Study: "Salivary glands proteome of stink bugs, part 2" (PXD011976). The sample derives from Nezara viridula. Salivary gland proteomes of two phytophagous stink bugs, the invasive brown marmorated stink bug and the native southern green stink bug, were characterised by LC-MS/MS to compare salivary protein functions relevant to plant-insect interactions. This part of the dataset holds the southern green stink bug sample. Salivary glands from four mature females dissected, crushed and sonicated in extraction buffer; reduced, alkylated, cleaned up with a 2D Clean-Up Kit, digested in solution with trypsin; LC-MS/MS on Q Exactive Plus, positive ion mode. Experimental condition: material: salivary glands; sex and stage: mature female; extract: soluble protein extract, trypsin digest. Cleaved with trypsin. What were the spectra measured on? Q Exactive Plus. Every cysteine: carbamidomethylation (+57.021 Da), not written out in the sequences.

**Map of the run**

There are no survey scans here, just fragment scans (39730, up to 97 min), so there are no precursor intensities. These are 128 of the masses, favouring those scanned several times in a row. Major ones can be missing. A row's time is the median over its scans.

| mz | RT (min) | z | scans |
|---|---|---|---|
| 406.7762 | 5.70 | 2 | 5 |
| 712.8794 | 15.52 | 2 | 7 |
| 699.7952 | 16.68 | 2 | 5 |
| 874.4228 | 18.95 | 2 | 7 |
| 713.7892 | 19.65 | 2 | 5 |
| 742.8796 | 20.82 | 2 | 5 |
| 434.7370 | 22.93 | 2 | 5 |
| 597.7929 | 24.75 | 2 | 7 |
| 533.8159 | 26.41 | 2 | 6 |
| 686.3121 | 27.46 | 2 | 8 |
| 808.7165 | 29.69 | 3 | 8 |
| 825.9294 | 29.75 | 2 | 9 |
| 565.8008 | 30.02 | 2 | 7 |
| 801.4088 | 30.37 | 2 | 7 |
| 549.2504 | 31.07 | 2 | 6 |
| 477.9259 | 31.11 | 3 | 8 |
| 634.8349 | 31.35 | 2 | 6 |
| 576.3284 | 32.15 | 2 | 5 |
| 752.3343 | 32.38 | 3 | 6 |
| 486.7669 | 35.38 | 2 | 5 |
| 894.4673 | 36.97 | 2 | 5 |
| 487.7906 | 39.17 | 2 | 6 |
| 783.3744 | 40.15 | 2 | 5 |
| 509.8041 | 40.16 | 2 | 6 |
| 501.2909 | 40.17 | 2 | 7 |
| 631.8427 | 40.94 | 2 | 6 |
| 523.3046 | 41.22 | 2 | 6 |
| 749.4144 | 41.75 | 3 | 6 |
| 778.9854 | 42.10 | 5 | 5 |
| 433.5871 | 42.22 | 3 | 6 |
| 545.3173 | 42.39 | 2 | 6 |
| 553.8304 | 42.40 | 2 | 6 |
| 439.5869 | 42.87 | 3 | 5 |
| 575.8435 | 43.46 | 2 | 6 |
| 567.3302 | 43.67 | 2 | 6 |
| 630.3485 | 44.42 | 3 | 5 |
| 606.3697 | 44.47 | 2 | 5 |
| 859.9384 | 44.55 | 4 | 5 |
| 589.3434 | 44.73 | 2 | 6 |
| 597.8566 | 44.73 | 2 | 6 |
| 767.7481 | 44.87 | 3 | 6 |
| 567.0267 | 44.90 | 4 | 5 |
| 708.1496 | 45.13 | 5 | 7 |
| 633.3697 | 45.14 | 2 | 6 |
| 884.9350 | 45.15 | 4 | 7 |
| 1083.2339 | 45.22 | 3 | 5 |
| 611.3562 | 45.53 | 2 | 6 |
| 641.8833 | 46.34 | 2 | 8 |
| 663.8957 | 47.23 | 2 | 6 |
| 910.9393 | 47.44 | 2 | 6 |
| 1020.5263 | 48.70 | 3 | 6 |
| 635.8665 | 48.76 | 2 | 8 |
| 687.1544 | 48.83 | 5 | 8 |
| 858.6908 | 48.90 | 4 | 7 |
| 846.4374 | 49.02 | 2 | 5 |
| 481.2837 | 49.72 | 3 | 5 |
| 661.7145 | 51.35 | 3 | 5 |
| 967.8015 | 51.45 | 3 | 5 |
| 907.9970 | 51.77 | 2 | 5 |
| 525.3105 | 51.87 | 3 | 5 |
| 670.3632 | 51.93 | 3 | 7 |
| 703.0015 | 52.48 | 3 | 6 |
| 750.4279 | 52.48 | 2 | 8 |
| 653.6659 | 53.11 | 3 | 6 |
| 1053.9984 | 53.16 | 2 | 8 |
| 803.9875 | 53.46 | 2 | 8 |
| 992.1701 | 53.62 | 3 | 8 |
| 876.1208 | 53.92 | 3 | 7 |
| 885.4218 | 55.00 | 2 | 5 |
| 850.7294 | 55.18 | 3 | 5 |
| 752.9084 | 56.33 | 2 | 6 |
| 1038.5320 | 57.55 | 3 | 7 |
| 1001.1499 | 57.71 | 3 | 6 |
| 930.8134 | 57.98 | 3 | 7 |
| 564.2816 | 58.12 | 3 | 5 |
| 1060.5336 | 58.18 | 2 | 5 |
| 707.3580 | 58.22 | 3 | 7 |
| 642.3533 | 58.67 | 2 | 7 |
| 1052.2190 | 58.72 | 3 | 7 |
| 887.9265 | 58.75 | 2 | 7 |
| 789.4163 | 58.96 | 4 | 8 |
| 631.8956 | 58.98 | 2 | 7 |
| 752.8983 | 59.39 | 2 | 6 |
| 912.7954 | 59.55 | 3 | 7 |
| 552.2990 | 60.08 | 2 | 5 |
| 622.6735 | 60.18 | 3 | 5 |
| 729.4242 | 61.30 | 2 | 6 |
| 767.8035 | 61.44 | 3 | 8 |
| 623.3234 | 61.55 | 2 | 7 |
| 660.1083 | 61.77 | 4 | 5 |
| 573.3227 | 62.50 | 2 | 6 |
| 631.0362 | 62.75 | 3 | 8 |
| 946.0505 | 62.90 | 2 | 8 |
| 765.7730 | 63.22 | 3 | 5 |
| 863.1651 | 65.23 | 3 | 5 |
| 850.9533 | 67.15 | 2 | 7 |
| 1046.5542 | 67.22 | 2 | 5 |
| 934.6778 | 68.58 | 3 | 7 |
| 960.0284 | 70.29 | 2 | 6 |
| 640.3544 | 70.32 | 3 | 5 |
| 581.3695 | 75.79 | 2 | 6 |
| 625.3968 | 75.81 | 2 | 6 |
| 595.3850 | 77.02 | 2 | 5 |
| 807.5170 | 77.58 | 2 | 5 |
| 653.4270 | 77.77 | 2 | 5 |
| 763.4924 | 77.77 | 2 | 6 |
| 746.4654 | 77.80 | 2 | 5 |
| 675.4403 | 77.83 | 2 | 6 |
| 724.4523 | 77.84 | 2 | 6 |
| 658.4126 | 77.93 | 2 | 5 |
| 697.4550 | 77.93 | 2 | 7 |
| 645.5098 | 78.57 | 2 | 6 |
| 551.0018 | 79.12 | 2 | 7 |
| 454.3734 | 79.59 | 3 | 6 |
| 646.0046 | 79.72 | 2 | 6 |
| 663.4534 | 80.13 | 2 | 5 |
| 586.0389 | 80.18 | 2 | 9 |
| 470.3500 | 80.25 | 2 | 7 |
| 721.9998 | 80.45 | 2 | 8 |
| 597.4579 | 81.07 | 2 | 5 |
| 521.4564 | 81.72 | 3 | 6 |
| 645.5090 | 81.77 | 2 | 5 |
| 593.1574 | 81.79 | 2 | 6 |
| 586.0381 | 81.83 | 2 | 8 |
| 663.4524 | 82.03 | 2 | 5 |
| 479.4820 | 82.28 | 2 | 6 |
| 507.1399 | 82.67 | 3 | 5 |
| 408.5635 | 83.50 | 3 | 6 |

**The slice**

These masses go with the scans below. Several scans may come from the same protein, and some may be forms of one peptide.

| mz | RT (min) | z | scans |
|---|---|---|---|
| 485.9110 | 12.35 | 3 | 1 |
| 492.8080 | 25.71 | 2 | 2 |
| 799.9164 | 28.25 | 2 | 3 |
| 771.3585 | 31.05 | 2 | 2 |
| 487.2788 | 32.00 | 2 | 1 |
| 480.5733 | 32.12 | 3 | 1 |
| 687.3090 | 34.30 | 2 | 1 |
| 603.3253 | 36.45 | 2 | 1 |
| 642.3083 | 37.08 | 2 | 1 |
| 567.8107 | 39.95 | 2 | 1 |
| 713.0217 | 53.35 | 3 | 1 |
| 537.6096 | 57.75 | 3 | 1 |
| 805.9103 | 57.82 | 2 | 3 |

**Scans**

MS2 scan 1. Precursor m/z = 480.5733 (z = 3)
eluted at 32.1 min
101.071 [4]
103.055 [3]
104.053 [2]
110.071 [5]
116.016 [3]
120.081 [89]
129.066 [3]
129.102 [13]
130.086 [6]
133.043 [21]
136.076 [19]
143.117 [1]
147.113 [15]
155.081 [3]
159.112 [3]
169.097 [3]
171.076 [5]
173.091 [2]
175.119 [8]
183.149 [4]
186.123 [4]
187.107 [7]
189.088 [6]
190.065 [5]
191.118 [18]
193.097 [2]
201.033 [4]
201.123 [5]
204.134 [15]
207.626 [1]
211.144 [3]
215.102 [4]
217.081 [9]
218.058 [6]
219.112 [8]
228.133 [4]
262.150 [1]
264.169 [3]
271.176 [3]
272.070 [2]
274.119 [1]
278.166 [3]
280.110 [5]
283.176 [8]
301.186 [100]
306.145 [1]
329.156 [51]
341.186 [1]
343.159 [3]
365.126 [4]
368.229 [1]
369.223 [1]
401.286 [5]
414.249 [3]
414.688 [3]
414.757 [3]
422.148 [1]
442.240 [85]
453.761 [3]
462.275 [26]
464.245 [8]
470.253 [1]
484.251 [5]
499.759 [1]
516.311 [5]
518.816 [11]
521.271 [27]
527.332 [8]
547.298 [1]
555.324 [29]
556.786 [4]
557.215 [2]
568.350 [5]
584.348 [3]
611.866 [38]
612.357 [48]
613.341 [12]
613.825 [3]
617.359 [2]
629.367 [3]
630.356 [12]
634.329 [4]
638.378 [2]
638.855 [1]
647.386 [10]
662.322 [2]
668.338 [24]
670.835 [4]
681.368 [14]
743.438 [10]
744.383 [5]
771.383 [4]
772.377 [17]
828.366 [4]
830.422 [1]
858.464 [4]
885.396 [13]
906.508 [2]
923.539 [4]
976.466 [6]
Identified fragments: 147.113 (y(1)+ +K); 204.134 (y(2)+ +G); 301.186 (y(3)+ +P); 464.245 (y(4)+ +Y); 521.271 (y(5)+ +G); 668.338 (y(6)+ +F); 828.366 (y(7)+ +C); 414.688 (y(7)++); 885.396 (y(8)+ +G); 329.156 (b(3)+ +RGD); 442.240 (b(4)+ +I); 555.324 (b(5)+ +I); 278.166 (b(5)++); 772.377 (b(7)+ +GC); 976.466 (b(9)+ +FG); 129.102 (y(1)-H2O+); 130.086 (y(1)-NH3+); 186.123 (y(2)-H2O+); 187.107 (y(2)-NH3+); 283.176 (y(3)-H2O+); 527.332 (a(5)+); 744.383 (a(7)+); 155.081 (int PG); 190.065 (int GC-CO); 218.058 (int GC); 365.126 (int GCF); 422.148 (int GCFG); 120.081 (immonium F); 133.043 (immonium C(cam)); 136.076 (immonium Y)
Candidates, best first:
1. RGDIIGCFGYPGK (prob. 0.99)
Protein: Lysine--tRNA ligase (NEZAVI_LOCUS6027, A0A9P0H5M2)
Likely also present: FASVIPLTSRPPR (3+), giving 175.119 (y(1)+); 219.112 (b(2)+); 306.145 (b(3)+); 369.223 (y(3)+); 612.357 (y(5)+); 923.539 (y(8)+)

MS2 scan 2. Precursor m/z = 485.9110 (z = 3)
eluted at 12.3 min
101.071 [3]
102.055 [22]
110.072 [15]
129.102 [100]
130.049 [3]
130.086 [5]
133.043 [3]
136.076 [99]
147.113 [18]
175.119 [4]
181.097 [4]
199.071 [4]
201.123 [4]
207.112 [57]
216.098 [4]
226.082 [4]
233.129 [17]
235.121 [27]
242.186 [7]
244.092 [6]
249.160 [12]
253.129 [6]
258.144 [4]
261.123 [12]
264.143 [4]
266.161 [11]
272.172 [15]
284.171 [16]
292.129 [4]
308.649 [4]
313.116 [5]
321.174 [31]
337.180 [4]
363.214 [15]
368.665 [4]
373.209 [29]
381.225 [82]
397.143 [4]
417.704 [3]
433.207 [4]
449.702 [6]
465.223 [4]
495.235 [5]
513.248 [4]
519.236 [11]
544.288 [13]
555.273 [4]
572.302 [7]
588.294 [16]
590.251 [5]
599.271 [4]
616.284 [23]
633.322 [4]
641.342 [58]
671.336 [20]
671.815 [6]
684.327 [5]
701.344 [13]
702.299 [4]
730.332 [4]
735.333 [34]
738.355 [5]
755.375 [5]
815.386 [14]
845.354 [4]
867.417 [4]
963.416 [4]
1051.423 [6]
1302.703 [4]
Identified fragments: 147.113 (y(1)+ +K); 284.171 (y(2)+ +H); 381.225 (y(3)+ +P); 544.288 (y(4)+ +Y); 641.342 (y(5)+ +P); 321.174 (y(5)++); 755.375 (y(6)+ +N); 671.815 (y(11)++); 242.186 (b(2)+ +LK); 572.302 (b(5)+ +ESN); 701.344 (b(6)+ +E); 815.386 (b(7)+ +N); 129.102 (y(1)-H2O+); 130.086 (y(1)-NH3+); 266.161 (y(2)-H2O+); 363.214 (y(3)-H2O+); 738.355 (y(6)-NH3+); 555.273 (b(5)-NH3+); 684.327 (b(6)-NH3+); 216.098 (int NE-CO); 226.082 (int NE-H2O); 233.129 (int PY-CO); 235.121 (int PH); 244.092 (int NE); 258.144 (int KE); 261.123 (int PY); 495.235 (int PYPH); 102.055 (immonium E); 110.072 (immonium H); 136.076 (immonium Y)
Candidates, best first:
1. LKESNENPYPHK (prob. 0.99)
Protein: Lysine--tRNA ligase (NEZAVI_LOCUS6027, A0A9P0H5M2)

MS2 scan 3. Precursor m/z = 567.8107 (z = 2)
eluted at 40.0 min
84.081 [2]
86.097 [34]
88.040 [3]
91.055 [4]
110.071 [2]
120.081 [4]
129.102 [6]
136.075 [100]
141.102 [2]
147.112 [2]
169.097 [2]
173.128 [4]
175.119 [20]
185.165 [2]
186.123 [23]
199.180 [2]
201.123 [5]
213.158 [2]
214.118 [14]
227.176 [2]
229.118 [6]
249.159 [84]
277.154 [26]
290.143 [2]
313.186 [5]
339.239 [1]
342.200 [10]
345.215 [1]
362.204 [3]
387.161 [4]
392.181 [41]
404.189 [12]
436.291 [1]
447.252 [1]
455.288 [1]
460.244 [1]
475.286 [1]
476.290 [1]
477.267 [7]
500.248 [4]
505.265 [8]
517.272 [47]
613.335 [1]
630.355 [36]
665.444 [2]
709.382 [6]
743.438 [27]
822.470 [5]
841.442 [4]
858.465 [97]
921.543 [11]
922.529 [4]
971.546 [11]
Identified fragments: 175.119 (y(1)+ +R); 290.143 (y(2)+ +D); 404.189 (y(3)+ +N); 517.272 (y(4)+ +L); 630.355 (y(5)+ +I); 743.438 (y(6)+ +L); 858.465 (y(7)+ +D); 971.546 (y(8)+ +L); 277.154 (b(2)+ +YL); 392.181 (b(3)+ +D); 505.265 (b(4)+ +L); 387.161 (y(3)-NH3+); 500.248 (y(4)-NH3+); 613.335 (y(5)-NH3+); 841.442 (y(7)-NH3+); 249.159 (a(2)+); 477.267 (a(4)+); 199.180 (int LI-CO); 201.123 (int LD-CO); 227.176 (int LI); 229.118 (int LD); 342.200 (int LDL); 455.288 (int LDLI); 86.097 (immonium L/I); 88.040 (immonium D); 136.075 (immonium Y)
Candidates, best first:
1. YLDLILNDR (prob. 0.99)
Protein: Lysine--tRNA ligase (NEZAVI_LOCUS6027, A0A9P0H5M2)

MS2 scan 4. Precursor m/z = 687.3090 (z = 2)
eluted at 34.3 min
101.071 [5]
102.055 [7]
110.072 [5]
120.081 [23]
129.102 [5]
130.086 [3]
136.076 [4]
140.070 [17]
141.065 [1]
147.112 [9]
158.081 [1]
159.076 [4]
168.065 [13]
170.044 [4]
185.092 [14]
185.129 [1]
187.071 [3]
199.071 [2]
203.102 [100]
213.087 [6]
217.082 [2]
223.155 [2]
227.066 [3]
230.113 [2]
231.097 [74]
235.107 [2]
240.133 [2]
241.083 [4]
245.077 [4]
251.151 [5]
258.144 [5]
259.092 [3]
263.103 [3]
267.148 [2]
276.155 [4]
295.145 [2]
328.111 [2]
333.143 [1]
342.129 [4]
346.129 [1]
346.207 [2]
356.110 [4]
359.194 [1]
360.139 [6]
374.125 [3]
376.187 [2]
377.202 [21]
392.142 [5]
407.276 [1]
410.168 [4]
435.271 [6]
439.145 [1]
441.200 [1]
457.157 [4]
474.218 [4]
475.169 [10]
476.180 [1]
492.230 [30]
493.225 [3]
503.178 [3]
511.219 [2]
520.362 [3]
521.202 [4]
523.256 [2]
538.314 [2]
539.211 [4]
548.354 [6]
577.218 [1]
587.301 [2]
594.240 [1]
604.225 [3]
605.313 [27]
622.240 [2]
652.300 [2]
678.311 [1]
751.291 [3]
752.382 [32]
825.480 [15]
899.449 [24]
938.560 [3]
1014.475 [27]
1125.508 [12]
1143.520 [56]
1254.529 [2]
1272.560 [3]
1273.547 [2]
Identified fragments: 147.112 (y(1)+ +K); 276.155 (y(2)+ +E); 377.202 (y(3)+ +T); 492.230 (y(4)+ +D); 605.313 (y(5)+ +I); 752.382 (y(6)+ +F); 899.449 (y(7)+ +F); 1014.475 (y(8)+ +D); 1143.520 (y(9)+ +E); 1272.560 (y(10)+ +E); 231.097 (b(2)+ +TE); 360.139 (b(3)+ +E); 475.169 (b(4)+ +D); 622.240 (b(5)+ +F); 129.102 (y(1)-H2O+); 130.086 (y(1)-NH3+); 258.144 (y(2)-H2O+); 359.194 (y(3)-H2O+); 474.218 (y(4)-H2O+); 587.301 (y(5)-H2O+); 1125.508 (y(9)-H2O+); 213.087 (b(2)-H2O+); 342.129 (b(3)-H2O+); 457.157 (b(4)-H2O+); 604.225 (b(5)-H2O+); 751.291 (b(6)-H2O+); 203.102 (a(2)+); 594.240 (a(5)+); 199.071 (int DT-H2O); 217.082 (int DT); 227.066 (int ED-H2O); 235.107 (int DF-CO); 241.083 (int EE-H2O); 245.077 (int ED); 259.092 (int EE); 263.103 (int DF); 267.148 (int FF-CO); 295.145 (int FF); 376.187 (int FID); 392.142 (int EDF); 410.168 (int DFF); 523.256 (int DFFI); 539.211 (int EDFF); 102.055 (immonium E); 120.081 (immonium F)
Candidates, best first:
1. TEEDFFIDTEK (prob. 0.99)
Protein: Lysine--tRNA ligase (NEZAVI_LOCUS6027, A0A9P0H5M2)

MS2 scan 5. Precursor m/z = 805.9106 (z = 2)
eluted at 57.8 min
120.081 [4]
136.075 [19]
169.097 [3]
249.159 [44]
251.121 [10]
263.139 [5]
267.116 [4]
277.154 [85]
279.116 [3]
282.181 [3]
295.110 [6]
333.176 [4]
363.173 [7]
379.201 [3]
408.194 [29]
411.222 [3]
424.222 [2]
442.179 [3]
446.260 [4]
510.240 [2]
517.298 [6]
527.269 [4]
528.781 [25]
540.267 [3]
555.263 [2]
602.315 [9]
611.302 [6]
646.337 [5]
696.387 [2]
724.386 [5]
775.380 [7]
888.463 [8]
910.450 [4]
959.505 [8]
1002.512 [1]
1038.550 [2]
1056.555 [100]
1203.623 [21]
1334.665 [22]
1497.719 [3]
Identified fragments: 333.176 (y(3)+ +GEK); 446.260 (y(4)+ +L); 517.298 (y(5)+ +A); 646.337 (y(6)+ +E); 775.380 (y(7)+ +E); 888.463 (y(8)+ +L); 959.505 (y(9)+ +A); 1056.555 (y(10)+ +P); 528.781 (y(10)++); 1203.623 (y(11)+ +F); 602.315 (y(11)++); 1334.665 (y(12)+ +M); 1497.719 (y(13)+ +Y); 277.154 (b(2)+ +IY); 408.194 (b(3)+ +M); 555.263 (b(4)+ +F); 1038.550 (y(10)-H2O+); 249.159 (a(2)+); 527.269 (a(4)+); 169.097 (int PA); 251.121 (int MF-CO); 267.116 (int YM-CO); 279.116 (int MF); 282.181 (int PAL); 295.110 (int YM); 411.222 (int PALE); 442.179 (int YMF); 540.267 (int PALEE); 611.302 (int PALEEA); 120.081 (immonium F); 136.075 (immonium Y)
Candidates, best first:
1. IYMFPALEEALGEK (prob. 0.99)
Protein: Lysine--tRNA ligase (NEZAVI_LOCUS6027, A0A9P0H5M2)

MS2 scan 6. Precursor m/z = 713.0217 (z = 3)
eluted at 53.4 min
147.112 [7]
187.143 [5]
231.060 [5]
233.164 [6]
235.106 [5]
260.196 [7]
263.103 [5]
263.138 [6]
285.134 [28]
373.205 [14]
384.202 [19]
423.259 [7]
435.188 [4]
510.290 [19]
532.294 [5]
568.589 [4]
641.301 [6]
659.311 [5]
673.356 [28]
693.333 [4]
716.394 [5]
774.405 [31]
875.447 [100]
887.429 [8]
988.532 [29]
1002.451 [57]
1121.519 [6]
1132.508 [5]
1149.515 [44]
Identified fragments: 147.112 (y(1)+ +K); 260.196 (y(2)+ +L); 423.259 (y(3)+ +Y); 510.290 (y(4)+ +S); 673.356 (y(5)+ +Y); 774.405 (y(6)+ +T); 875.447 (y(7)+ +T); 988.532 (y(8)+ +I); 285.134 (b(2)+ +FH); 384.202 (b(3)+ +V); 659.311 (b(6)+ +STS); 887.429 (b(8)+ +LD); 1002.451 (b(9)+ +D); 1149.515 (b(10)+ +F); 641.301 (b(6)-H2O+); 1121.519 (a(10)+); 231.060 (int DD); 235.106 (int DF-CO); 263.103 (int DF)
Candidates, best first:
1. FHVSTSLDDFITTYSYLK (prob. 0.99)
Protein: Lysine--tRNA ligase (NEZAVI_LOCUS6027, A0A9P0H5M2)

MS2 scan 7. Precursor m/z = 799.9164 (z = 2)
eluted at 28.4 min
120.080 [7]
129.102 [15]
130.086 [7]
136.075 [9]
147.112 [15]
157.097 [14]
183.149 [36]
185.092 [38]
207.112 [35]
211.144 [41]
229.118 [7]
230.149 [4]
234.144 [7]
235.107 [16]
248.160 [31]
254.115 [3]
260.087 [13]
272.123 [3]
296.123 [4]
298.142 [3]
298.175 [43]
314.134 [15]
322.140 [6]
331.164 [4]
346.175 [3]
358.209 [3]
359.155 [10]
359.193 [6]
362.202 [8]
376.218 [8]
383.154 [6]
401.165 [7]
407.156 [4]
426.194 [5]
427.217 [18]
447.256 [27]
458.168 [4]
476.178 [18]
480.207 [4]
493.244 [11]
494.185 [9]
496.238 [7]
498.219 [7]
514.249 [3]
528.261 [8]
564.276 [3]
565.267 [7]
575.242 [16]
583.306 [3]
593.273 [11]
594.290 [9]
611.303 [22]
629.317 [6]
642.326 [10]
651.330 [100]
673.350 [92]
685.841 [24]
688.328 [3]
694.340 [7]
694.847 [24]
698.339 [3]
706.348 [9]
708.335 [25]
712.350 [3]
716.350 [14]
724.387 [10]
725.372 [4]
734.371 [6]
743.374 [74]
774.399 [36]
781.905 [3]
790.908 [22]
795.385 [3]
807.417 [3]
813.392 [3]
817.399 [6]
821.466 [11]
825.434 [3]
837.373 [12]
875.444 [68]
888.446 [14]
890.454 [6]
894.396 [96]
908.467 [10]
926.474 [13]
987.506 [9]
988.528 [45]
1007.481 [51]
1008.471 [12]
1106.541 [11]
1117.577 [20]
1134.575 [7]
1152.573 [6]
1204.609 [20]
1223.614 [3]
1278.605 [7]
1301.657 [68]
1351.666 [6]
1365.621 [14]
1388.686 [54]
Identified fragments: 147.112 (y(1)+ +K); 248.160 (y(2)+ +T); 376.218 (y(3)+ +Q); 447.256 (y(4)+ +A); 673.350 (y(6)+ +PE); 774.399 (y(7)+ +T); 875.444 (y(8)+ +T); 988.528 (y(9)+ +L); 1117.577 (y(10)+ +E); 1204.609 (y(11)+ +S); 1301.657 (y(12)+ +P); 651.330 (y(12)++); 1388.686 (y(13)+ +S); 694.847 (y(13)++); 743.374 (y(14)++ +P); 211.144 (b(2)+ +LP); 298.175 (b(3)+ +S); 611.303 (b(6)+ +PSE); 724.387 (b(7)+ +L); 825.434 (b(8)+ +T); 926.474 (b(9)+ +T); 1152.573 (b(11)+ +PE); 1223.614 (b(12)+ +A); 1351.666 (b(13)+ +Q); 129.102 (y(1)-H2O+); 130.086 (y(1)-NH3+); 230.149 (y(2)-H2O+); 358.209 (y(3)-H2O+); 359.193 (y(3)-NH3+); 594.290 (y(11)-NH3++); 642.326 (y(12)-H2O++); 685.841 (y(13)-H2O++); 734.371 (y(14)-H2O++); 807.417 (b(8)-H2O+); 908.467 (b(9)-H2O+); 1134.575 (b(11)-H2O+); 183.149 (a(2)+); 583.306 (a(6)+); 790.908 (prec-H2O++); 157.097 (int PS-CO); 185.092 (int PS); 254.115 (int SPS-H2O); 272.123 (int SPS); 296.123 (int PSE-H2O); 298.142 (int PEA); 314.134 (int PSE); 401.165 (int SPSE); 426.194 (int PEAQ); 427.217 (int PSEL); 498.219 (int PSPSE); 528.261 (int PSELT); 629.317 (int PSELTT)
Candidates, best first:
1. LPSPSELTTPEAQTK (prob. 0.99)
Protein: Lysine--tRNA ligase (NEZAVI_LOCUS6027, A0A9P0H5M2)

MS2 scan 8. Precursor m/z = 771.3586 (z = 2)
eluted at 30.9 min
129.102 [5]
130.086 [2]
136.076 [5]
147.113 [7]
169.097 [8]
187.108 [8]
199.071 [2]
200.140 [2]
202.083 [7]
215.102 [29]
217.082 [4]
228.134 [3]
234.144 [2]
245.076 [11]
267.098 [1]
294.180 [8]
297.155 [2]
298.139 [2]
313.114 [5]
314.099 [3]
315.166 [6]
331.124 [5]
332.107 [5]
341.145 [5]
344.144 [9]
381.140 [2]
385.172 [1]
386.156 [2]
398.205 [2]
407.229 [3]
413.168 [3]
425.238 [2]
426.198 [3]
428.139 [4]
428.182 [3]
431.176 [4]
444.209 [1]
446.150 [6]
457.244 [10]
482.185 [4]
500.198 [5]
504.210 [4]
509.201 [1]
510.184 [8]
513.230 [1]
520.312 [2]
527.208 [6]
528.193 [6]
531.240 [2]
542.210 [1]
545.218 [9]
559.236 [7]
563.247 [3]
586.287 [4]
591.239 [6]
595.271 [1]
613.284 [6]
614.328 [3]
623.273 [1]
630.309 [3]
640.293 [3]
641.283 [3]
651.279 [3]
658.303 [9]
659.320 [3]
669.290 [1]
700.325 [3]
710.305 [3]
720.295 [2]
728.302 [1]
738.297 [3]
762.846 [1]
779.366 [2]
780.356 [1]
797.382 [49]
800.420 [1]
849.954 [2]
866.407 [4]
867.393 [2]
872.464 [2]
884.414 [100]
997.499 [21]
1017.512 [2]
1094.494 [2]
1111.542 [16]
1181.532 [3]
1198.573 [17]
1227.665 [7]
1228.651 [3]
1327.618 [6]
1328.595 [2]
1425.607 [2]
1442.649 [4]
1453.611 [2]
Identified fragments: 147.113 (y(1)+ +K); 294.180 (y(2)+ +F); 457.244 (y(3)+ +Y); 586.287 (y(4)+ +E); 700.325 (y(5)+ +N); 797.382 (y(6)+ +P); 884.414 (y(7)+ +S); 997.499 (y(8)+ +I); 1111.542 (y(9)+ +N); 1198.573 (y(10)+ +S); 1327.618 (y(11)+ +E); 1442.649 (y(12)+ +D); 215.102 (b(2)+ +VD); 344.144 (b(3)+ +E); 431.176 (b(4)+ +S); 545.218 (b(5)+ +N); 658.303 (b(6)+ +I); 129.102 (y(1)-H2O+); 130.086 (y(1)-NH3+); 779.366 (y(6)-H2O+); 780.356 (y(6)-NH3+); 866.407 (y(7)-H2O+); 867.393 (y(7)-NH3+); 1425.607 (y(12)-NH3+); 413.168 (b(4)-H2O+); 527.208 (b(5)-H2O+); 528.193 (b(5)-NH3+); 640.293 (b(6)-H2O+); 641.283 (b(6)-NH3+); 728.302 (b(7)-NH3+); 187.108 (a(2)+); 630.309 (a(6)+); 762.846 (prec-NH3++); 199.071 (int ES-H2O); 200.140 (int NI-CO); 202.083 (int SN); 217.082 (int ES); 228.134 (int NI); 245.076 (int DE); 297.155 (int SNI-H2O); 313.114 (int ESN-H2O); 314.099 (int DES-H2O); 315.166 (int SNI); 331.124 (int ESN); 332.107 (int DES); 341.145 (int PNE); 444.209 (int ESNI); 446.150 (int DESN); 504.210 (int PNEY); 651.279 (int PNEYF); 136.076 (immonium Y)
Candidates, best first:
1. VDESNISPNEYFK (prob. 0.99)
Protein: Lysine--tRNA ligase (NEZAVI_LOCUS6027, A0A9P0H5M2)

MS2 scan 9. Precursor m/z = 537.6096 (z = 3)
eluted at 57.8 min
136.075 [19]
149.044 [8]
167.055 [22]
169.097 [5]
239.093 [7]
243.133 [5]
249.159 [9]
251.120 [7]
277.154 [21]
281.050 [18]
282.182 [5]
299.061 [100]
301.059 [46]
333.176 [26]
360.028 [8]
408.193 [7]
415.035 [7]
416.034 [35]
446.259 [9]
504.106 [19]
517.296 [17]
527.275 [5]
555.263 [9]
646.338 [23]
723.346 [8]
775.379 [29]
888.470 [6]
Same neutral mass as scan 5, in a different charge state and at about the same time. The peaks in common include scan 5's b(3)+, b(4)+, y(3)+, y(4)+, y(5)+, y(6)+, y(7)+ and y(8)+.
Identified fragments: 333.176 (y(3)+ +GEK); 446.259 (y(4)+ +L); 517.296 (y(5)+ +A); 646.338 (y(6)+ +E); 775.379 (y(7)+ +E); 888.470 (y(8)+ +L); 277.154 (b(2)+ +IY); 408.193 (b(3)+ +M); 555.263 (b(4)+ +F); 723.346 (b(6)+ +PA); 249.159 (a(2)+); 282.182 (int PAL); 136.075 (immonium Y)
Candidates, best first:
1. IYMFPALEEALGEK (prob. 0.99)
Protein: Lysine--tRNA ligase (NEZAVI_LOCUS6027, A0A9P0H5M2)

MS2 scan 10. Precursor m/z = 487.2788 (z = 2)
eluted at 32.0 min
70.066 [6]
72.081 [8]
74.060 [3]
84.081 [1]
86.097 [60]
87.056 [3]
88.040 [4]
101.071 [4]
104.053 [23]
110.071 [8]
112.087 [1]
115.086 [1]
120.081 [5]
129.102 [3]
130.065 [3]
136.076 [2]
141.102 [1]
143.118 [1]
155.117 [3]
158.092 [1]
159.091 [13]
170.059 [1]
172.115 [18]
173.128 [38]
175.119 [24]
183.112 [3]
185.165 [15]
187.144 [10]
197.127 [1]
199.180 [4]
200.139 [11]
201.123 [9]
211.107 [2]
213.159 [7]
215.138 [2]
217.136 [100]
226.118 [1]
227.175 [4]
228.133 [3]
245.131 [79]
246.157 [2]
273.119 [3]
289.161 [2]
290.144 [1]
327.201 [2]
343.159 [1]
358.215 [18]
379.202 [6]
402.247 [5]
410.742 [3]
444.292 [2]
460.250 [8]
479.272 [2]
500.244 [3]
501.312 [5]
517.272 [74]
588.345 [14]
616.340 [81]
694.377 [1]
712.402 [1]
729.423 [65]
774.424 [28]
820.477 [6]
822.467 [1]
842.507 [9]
Identified fragments: 175.119 (y(1)+ +R); 290.144 (y(2)+ +D); 460.250 (y(4)+ +GI); 517.272 (y(5)+ +G); 616.340 (y(6)+ +V); 729.423 (y(7)+ +I); 842.507 (y(8)+ +L); 245.131 (b(2)+ +ML); 358.215 (b(3)+ +I); 158.092 (y(1)-NH3+); 273.119 (y(2)-NH3+); 500.244 (y(5)-NH3+); 712.402 (y(7)-NH3+); 217.136 (a(2)+); 185.165 (int IV-CO); 199.180 (int LI-CO); 213.159 (int IV); 227.175 (int LI); 228.133 (int GGI); 327.201 (int IVGG); 343.159 (int GGID); 72.081 (immonium V); 86.097 (immonium L/I); 88.040 (immonium D); 104.053 (immonium M); 112.087 (immonium R-NH3)
Candidates, best first:
1. MLIVGGIDR (prob. 0.99)
Protein: Lysine--tRNA ligase (NEZAVI_LOCUS6027, A0A9P0H5M2)
Likely also present: TVWSVINR (2+), giving 201.123 (b(2)+); 289.161 (y(2)+); 402.247 (y(3)+); 501.312 (y(4)+); 588.345 (y(5)+); 774.424 (y(6)+)

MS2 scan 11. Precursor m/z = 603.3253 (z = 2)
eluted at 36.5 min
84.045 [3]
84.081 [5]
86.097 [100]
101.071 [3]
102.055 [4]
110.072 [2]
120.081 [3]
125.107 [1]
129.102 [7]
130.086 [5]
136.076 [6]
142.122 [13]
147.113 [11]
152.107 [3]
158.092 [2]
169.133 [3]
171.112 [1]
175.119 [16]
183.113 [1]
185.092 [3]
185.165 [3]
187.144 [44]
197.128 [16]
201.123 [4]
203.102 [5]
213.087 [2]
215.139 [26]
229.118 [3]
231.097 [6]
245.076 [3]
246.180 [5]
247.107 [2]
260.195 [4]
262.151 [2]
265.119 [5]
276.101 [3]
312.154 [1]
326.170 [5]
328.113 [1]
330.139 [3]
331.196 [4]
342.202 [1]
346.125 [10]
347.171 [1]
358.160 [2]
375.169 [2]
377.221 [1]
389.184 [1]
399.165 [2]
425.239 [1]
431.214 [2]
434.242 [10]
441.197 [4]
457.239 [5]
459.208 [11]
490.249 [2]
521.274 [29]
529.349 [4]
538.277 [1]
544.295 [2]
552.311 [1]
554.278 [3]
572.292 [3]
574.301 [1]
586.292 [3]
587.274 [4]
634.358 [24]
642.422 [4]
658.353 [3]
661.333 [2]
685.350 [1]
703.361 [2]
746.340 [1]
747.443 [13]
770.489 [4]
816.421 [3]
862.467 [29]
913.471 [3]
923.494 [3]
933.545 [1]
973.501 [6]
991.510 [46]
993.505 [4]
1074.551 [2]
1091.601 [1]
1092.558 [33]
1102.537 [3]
Identified fragments: 147.113 (y(1)+ +K); 246.180 (y(2)+ +V); 377.221 (y(3)+ +M); 434.242 (y(4)+ +G); 521.274 (y(5)+ +S); 634.358 (y(6)+ +I); 747.443 (y(7)+ +L); 862.467 (y(8)+ +D); 991.510 (y(9)+ +E); 1092.558 (y(10)+ +T); 215.139 (b(2)+ +IT); 459.208 (b(4)+ +ED); 572.292 (b(5)+ +L); 129.102 (y(1)-H2O+); 130.086 (y(1)-NH3+); 973.501 (y(9)-H2O+); 1074.551 (y(10)-H2O+); 197.128 (b(2)-H2O+); 326.170 (b(3)-H2O+); 441.197 (b(4)-H2O+); 554.278 (b(5)-H2O+); 187.144 (a(2)+); 431.214 (a(4)+); 544.295 (a(5)+); 183.113 (int IS-H2O); 201.123 (int IS); 203.102 (int TE-CO); 213.087 (int TE-H2O); 229.118 (int DL); 231.097 (int TE); 245.076 (int ED); 276.101 (int SGM); 328.113 (int TED-H2O); 342.202 (int DLI); 346.125 (int TED); 358.160 (int EDL); 375.169 (int SGMV); 389.184 (int ISGM); 84.045 (immonium E-H2O); 84.081 (immonium K-NH3); 86.097 (immonium L/I); 102.055 (immonium E)
Candidates, best first:
1. ITEDLISGMVK (prob. 0.99)
Protein: Lysine--tRNA ligase (NEZAVI_LOCUS6027, A0A9P0H5M2)

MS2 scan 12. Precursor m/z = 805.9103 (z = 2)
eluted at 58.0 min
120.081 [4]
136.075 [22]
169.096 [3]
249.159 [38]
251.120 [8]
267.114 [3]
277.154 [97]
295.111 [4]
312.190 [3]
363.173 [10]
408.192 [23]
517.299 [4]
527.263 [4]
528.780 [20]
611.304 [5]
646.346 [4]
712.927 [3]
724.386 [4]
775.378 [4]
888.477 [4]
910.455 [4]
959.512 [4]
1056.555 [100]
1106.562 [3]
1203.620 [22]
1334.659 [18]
Same precursor as scan 5 and at about the same time. Shared peaks include that scan's y(6)+, y(7)+, y(8)+, y(9)+, y(10)+, y(10)++, y(11)+ and y(12)+.
Identified fragments: 517.299 (y(5)+); 646.346 (y(6)+ +E); 775.378 (y(7)+ +E); 888.477 (y(8)+ +L); 959.512 (y(9)+ +A); 1056.555 (y(10)+ +P); 528.780 (y(10)++); 1203.620 (y(11)+ +F); 1334.659 (y(12)+ +M); 277.154 (b(2)+ +IY); 408.192 (b(3)+ +M); 249.159 (a(2)+); 169.096 (int PA); 267.114 (int YM-CO); 295.111 (int YM); 611.304 (int PALEEA); 120.081 (immonium F); 136.075 (immonium Y)
Candidates, best first:
1. IYMFPALEEALGEK (prob. 0.99)
Protein: Lysine--tRNA ligase (NEZAVI_LOCUS6027, A0A9P0H5M2)

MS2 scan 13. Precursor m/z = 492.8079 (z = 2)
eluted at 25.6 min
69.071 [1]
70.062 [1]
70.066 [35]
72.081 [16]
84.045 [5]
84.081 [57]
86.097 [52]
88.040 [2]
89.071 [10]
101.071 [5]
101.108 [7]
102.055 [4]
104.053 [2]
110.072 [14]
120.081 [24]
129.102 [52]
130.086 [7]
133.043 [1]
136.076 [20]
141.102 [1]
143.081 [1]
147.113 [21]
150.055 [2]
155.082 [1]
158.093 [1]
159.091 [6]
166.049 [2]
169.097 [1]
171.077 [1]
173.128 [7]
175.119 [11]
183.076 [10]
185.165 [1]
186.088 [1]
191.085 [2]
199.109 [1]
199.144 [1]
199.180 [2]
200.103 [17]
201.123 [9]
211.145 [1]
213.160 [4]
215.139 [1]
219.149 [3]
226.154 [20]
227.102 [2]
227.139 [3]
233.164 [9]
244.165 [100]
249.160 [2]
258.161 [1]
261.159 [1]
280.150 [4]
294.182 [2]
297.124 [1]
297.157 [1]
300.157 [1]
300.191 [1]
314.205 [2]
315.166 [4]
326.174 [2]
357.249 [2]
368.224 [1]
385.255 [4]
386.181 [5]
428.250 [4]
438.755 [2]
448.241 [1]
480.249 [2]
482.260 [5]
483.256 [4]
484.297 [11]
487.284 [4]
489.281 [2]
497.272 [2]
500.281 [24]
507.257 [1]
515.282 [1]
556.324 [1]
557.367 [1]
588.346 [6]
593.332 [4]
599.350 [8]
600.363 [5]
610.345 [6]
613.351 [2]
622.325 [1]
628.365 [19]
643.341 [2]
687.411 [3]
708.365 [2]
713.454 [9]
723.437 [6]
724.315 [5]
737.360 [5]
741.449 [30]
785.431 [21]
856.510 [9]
Identified fragments: 147.113 (y(1)+ +K); 244.165 (y(2)+ +P); 357.249 (y(3)+ +I); 557.367 (y(5)+ +SL); 856.510 (y(8)+ +GEL); 315.166 (b(3)+ +KGE); 428.250 (b(4)+ +L); 515.282 (b(5)+ +S); 628.365 (b(6)+ +L); 741.449 (b(7)+ +I); 129.102 (y(1)-H2O+); 130.086 (y(1)-NH3+); 226.154 (y(2)-H2O+); 227.139 (y(2)-NH3+); 169.097 (b(2)-NH3+); 297.157 (b(3)-H2O+); 497.272 (b(5)-H2O+); 723.437 (b(7)-H2O+); 101.108 (a(1)+); 487.284 (a(5)+); 713.454 (a(7)+); 484.297 (prec-NH3++); 173.128 (int LS-CO); 201.123 (int LS); 211.145 (int IP); 300.157 (int GEL); 314.205 (int LSL); 70.066 (immonium P); 84.045 (immonium E-H2O); 84.081 (immonium K-NH3); 86.097 (immonium L/I); 102.055 (immonium E)
Candidates, best first:
1. KGELSLIPK (prob. 0.99)
Protein: Lysine--tRNA ligase (NEZAVI_LOCUS6027, A0A9P0H5M2)
Likely also present: AQWVPVER (2+), giving 175.119 (y(1)+); 200.103 (b(2)+); 386.181 (b(3)+); 500.281 (y(4)+); 599.350 (y(5)+); 785.431 (y(6)+)

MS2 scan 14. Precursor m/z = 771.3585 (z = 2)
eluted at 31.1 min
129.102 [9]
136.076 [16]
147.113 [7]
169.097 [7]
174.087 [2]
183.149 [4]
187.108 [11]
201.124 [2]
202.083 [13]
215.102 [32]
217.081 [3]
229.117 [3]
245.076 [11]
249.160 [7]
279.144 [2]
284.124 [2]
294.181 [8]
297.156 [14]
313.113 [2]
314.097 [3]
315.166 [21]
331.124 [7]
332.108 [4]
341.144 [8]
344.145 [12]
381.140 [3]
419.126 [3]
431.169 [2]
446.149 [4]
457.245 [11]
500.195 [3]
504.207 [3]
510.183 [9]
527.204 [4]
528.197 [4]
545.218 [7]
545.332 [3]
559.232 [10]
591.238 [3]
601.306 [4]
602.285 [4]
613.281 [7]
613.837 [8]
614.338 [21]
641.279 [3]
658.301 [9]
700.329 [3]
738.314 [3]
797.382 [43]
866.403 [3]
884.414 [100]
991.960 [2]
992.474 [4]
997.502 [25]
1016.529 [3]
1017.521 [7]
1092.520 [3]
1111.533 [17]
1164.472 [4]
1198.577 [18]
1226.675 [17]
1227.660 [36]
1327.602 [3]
The same precursor as scan 8 and at about the same time. Shared peaks include that scan's y(2)+, y(3)+, y(5)+, y(6)+, y(7)+, y(8)+, y(9)+ and y(10)+.
Identified fragments: 147.113 (y(1)+ +K); 294.181 (y(2)+ +F); 457.245 (y(3)+ +Y); 700.329 (y(5)+ +NE); 797.382 (y(6)+ +P); 884.414 (y(7)+ +S); 997.502 (y(8)+ +I); 1111.533 (y(9)+ +N); 1198.577 (y(10)+ +S); 215.102 (b(2)+ +VD); 344.145 (b(3)+ +E); 545.218 (b(5)+ +SN); 658.301 (b(6)+ +I); 129.102 (y(1)-H2O+); 866.403 (y(7)-H2O+); 527.204 (b(5)-H2O+); 528.197 (b(5)-NH3+); 641.279 (b(6)-NH3+); 187.108 (a(2)+); 174.087 (int SN-CO); 201.124 (int IS); 202.083 (int SN); 217.081 (int ES); 245.076 (int DE); 297.156 (int SNI-H2O); 313.113 (int ESN-H2O); 314.097 (int DES-H2O); 315.166 (int SNI); 331.124 (int ESN); 332.108 (int DES); 341.144 (int PNE); 446.149 (int DESN); 504.207 (int PNEY); 136.076 (immonium Y)
Candidates, best first:
1. VDESNISPNEYFK (prob. 0.99)
Protein: Lysine--tRNA ligase (NEZAVI_LOCUS6027, A0A9P0H5M2)

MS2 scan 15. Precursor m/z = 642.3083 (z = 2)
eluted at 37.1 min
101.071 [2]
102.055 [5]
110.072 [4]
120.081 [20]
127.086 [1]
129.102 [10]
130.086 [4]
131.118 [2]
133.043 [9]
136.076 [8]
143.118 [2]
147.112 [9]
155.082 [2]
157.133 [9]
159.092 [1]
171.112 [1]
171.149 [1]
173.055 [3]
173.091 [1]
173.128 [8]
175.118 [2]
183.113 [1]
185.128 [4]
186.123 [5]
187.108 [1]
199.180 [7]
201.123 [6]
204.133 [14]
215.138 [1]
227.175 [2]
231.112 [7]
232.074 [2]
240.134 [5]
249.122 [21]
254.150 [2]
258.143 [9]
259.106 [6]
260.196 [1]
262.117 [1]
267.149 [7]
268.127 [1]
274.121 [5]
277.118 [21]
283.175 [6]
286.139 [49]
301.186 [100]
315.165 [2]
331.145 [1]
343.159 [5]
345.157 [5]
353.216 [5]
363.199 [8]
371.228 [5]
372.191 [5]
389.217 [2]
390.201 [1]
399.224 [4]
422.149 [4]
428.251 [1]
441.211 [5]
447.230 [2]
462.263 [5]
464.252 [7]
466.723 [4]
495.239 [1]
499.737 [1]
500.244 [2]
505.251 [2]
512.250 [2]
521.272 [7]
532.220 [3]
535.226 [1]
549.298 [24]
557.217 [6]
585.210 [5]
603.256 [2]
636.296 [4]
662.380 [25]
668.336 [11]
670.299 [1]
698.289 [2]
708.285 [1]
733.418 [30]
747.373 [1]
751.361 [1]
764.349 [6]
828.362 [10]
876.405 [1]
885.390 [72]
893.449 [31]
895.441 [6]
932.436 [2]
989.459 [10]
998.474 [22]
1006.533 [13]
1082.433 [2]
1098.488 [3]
Against scan 1, this peptide measures about 156.10 Da lighter. The peaks in common include that scan's y(1)+, y(2)+, y(3)+, y(4)+, y(5)+, y(6)+, y(7)+ and y(8)+. Moved by the same mass: that scan's b(3)+ to 173.055 (b(2)+ here), b(4)+ to 286.139 (b(3)+ here), b(5)+ to 399.224 (b(4)+ here).
Identified fragments: 147.112 (y(1)+ +K); 204.133 (y(2)+ +G); 301.186 (y(3)+ +P); 464.252 (y(4)+ +Y); 521.272 (y(5)+ +G); 668.336 (y(6)+ +F); 828.362 (y(7)+ +C); 885.390 (y(8)+ +G); 998.474 (y(9)+ +I); 499.737 (y(9)++); 173.055 (b(2)+ +GD); 286.139 (b(3)+ +I); 399.224 (b(4)+ +I); 129.102 (y(1)-H2O+); 130.086 (y(1)-NH3+); 186.123 (y(2)-H2O+); 187.108 (y(2)-NH3+); 283.175 (y(3)-H2O+); 268.127 (b(3)-H2O+); 258.143 (a(3)+); 371.228 (a(4)+); 127.086 (int PG-CO); 143.118 (int IG-CO); 155.082 (int PG); 171.112 (int IG); 199.180 (int II-CO); 227.175 (int II); 331.145 (int IGC); 422.149 (int GCFG); 120.081 (immonium F); 133.043 (immonium C(cam)); 136.076 (immonium Y)
Candidates, best first:
1. GDIIGCFGYPGK (prob. 0.99)
Protein: Lysine--tRNA ligase (NEZAVI_LOCUS6027, A0A9P0H5M2)

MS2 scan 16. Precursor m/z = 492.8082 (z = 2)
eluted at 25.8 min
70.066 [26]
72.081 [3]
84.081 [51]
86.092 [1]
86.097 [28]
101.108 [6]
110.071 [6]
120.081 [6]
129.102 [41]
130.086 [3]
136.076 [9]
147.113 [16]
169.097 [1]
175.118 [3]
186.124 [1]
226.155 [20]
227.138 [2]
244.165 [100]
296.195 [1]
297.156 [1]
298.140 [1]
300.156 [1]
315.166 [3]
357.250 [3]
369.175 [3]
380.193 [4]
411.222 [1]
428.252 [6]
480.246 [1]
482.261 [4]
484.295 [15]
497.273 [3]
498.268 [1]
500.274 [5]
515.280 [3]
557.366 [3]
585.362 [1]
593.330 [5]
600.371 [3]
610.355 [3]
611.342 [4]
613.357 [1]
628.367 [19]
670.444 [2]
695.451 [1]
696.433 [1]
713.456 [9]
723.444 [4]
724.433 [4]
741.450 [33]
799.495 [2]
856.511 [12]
The same precursor as scan 13 and at about the same time. Recurring here: that scan's b(5)+, b(6)+, b(7)+, y(1)+, y(2)+, y(3)+, y(5)+ and y(8)+.
Identified fragments: 147.113 (y(1)+ +K); 244.165 (y(2)+ +P); 357.250 (y(3)+ +I); 557.366 (y(5)+ +SL); 670.444 (y(6)+ +L); 799.495 (y(7)+ +E); 856.511 (y(8)+ +G); 186.124 (b(2)+ +KG); 315.166 (b(3)+ +E); 428.252 (b(4)+ +L); 515.280 (b(5)+ +S); 628.367 (b(6)+ +L); 741.450 (b(7)+ +I); 129.102 (y(1)-H2O+); 130.086 (y(1)-NH3+); 226.155 (y(2)-H2O+); 227.138 (y(2)-NH3+); 169.097 (b(2)-NH3+); 297.156 (b(3)-H2O+); 298.140 (b(3)-NH3+); 411.222 (b(4)-NH3+); 497.273 (b(5)-H2O+); 610.355 (b(6)-H2O+); 611.342 (b(6)-NH3+); 723.444 (b(7)-H2O+); 101.108 (a(1)+); 600.371 (a(6)+); 713.456 (a(7)+); 484.295 (prec-NH3++); 300.156 (int GEL); 70.066 (immonium P); 84.081 (immonium K-NH3); 86.097 (immonium L/I)
Candidates, best first:
1. KGELSLIPK (prob. 0.99)
Protein: Lysine--tRNA ligase (NEZAVI_LOCUS6027, A0A9P0H5M2)

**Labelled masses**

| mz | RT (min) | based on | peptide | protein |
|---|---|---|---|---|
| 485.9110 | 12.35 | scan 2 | LKESNENPYPHK | Lysine--tRNA ligase (A0A9P0H5M2) |
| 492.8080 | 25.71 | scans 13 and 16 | KGELSLIPK | Lysine--tRNA ligase (A0A9P0H5M2) |
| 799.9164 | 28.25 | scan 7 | LPSPSELTTPEAQTK | Lysine--tRNA ligase (A0A9P0H5M2) |
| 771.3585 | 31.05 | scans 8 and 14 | VDESNISPNEYFK | Lysine--tRNA ligase (A0A9P0H5M2) |
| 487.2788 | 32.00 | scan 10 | MLIVGGIDR | Lysine--tRNA ligase (A0A9P0H5M2) |
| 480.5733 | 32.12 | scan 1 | RGDIIGCFGYPGK | Lysine--tRNA ligase (A0A9P0H5M2) |
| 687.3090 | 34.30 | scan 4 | TEEDFFIDTEK | Lysine--tRNA ligase (A0A9P0H5M2) |
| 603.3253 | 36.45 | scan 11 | ITEDLISGMVK | Lysine--tRNA ligase (A0A9P0H5M2) |
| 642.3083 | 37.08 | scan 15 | GDIIGCFGYPGK | Lysine--tRNA ligase (A0A9P0H5M2) |
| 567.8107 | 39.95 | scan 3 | YLDLILNDR | Lysine--tRNA ligase (A0A9P0H5M2) |
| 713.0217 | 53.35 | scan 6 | FHVSTSLDDFITTYSYLK | Lysine--tRNA ligase (A0A9P0H5M2) |
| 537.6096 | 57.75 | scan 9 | IYMFPALEEALGEK | Lysine--tRNA ligase (A0A9P0H5M2) |
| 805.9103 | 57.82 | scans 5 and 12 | IYMFPALEEALGEK | Lysine--tRNA ligase (A0A9P0H5M2) |

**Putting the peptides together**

- Scans 1, 2, 3, 4, 5, 6, 7, 8, 9, 10, 11, 12, 13, 14, 15 and 16: 12 peptides of Lysine--tRNA ligase (NEZAVI_LOCUS6027, A0A9P0H5M2). These scans cover residues 68-80, 89-118, 167-177, 180-192, 195-203, 233-241, 308-316, 355-365 and 396-424 of its 591 residues.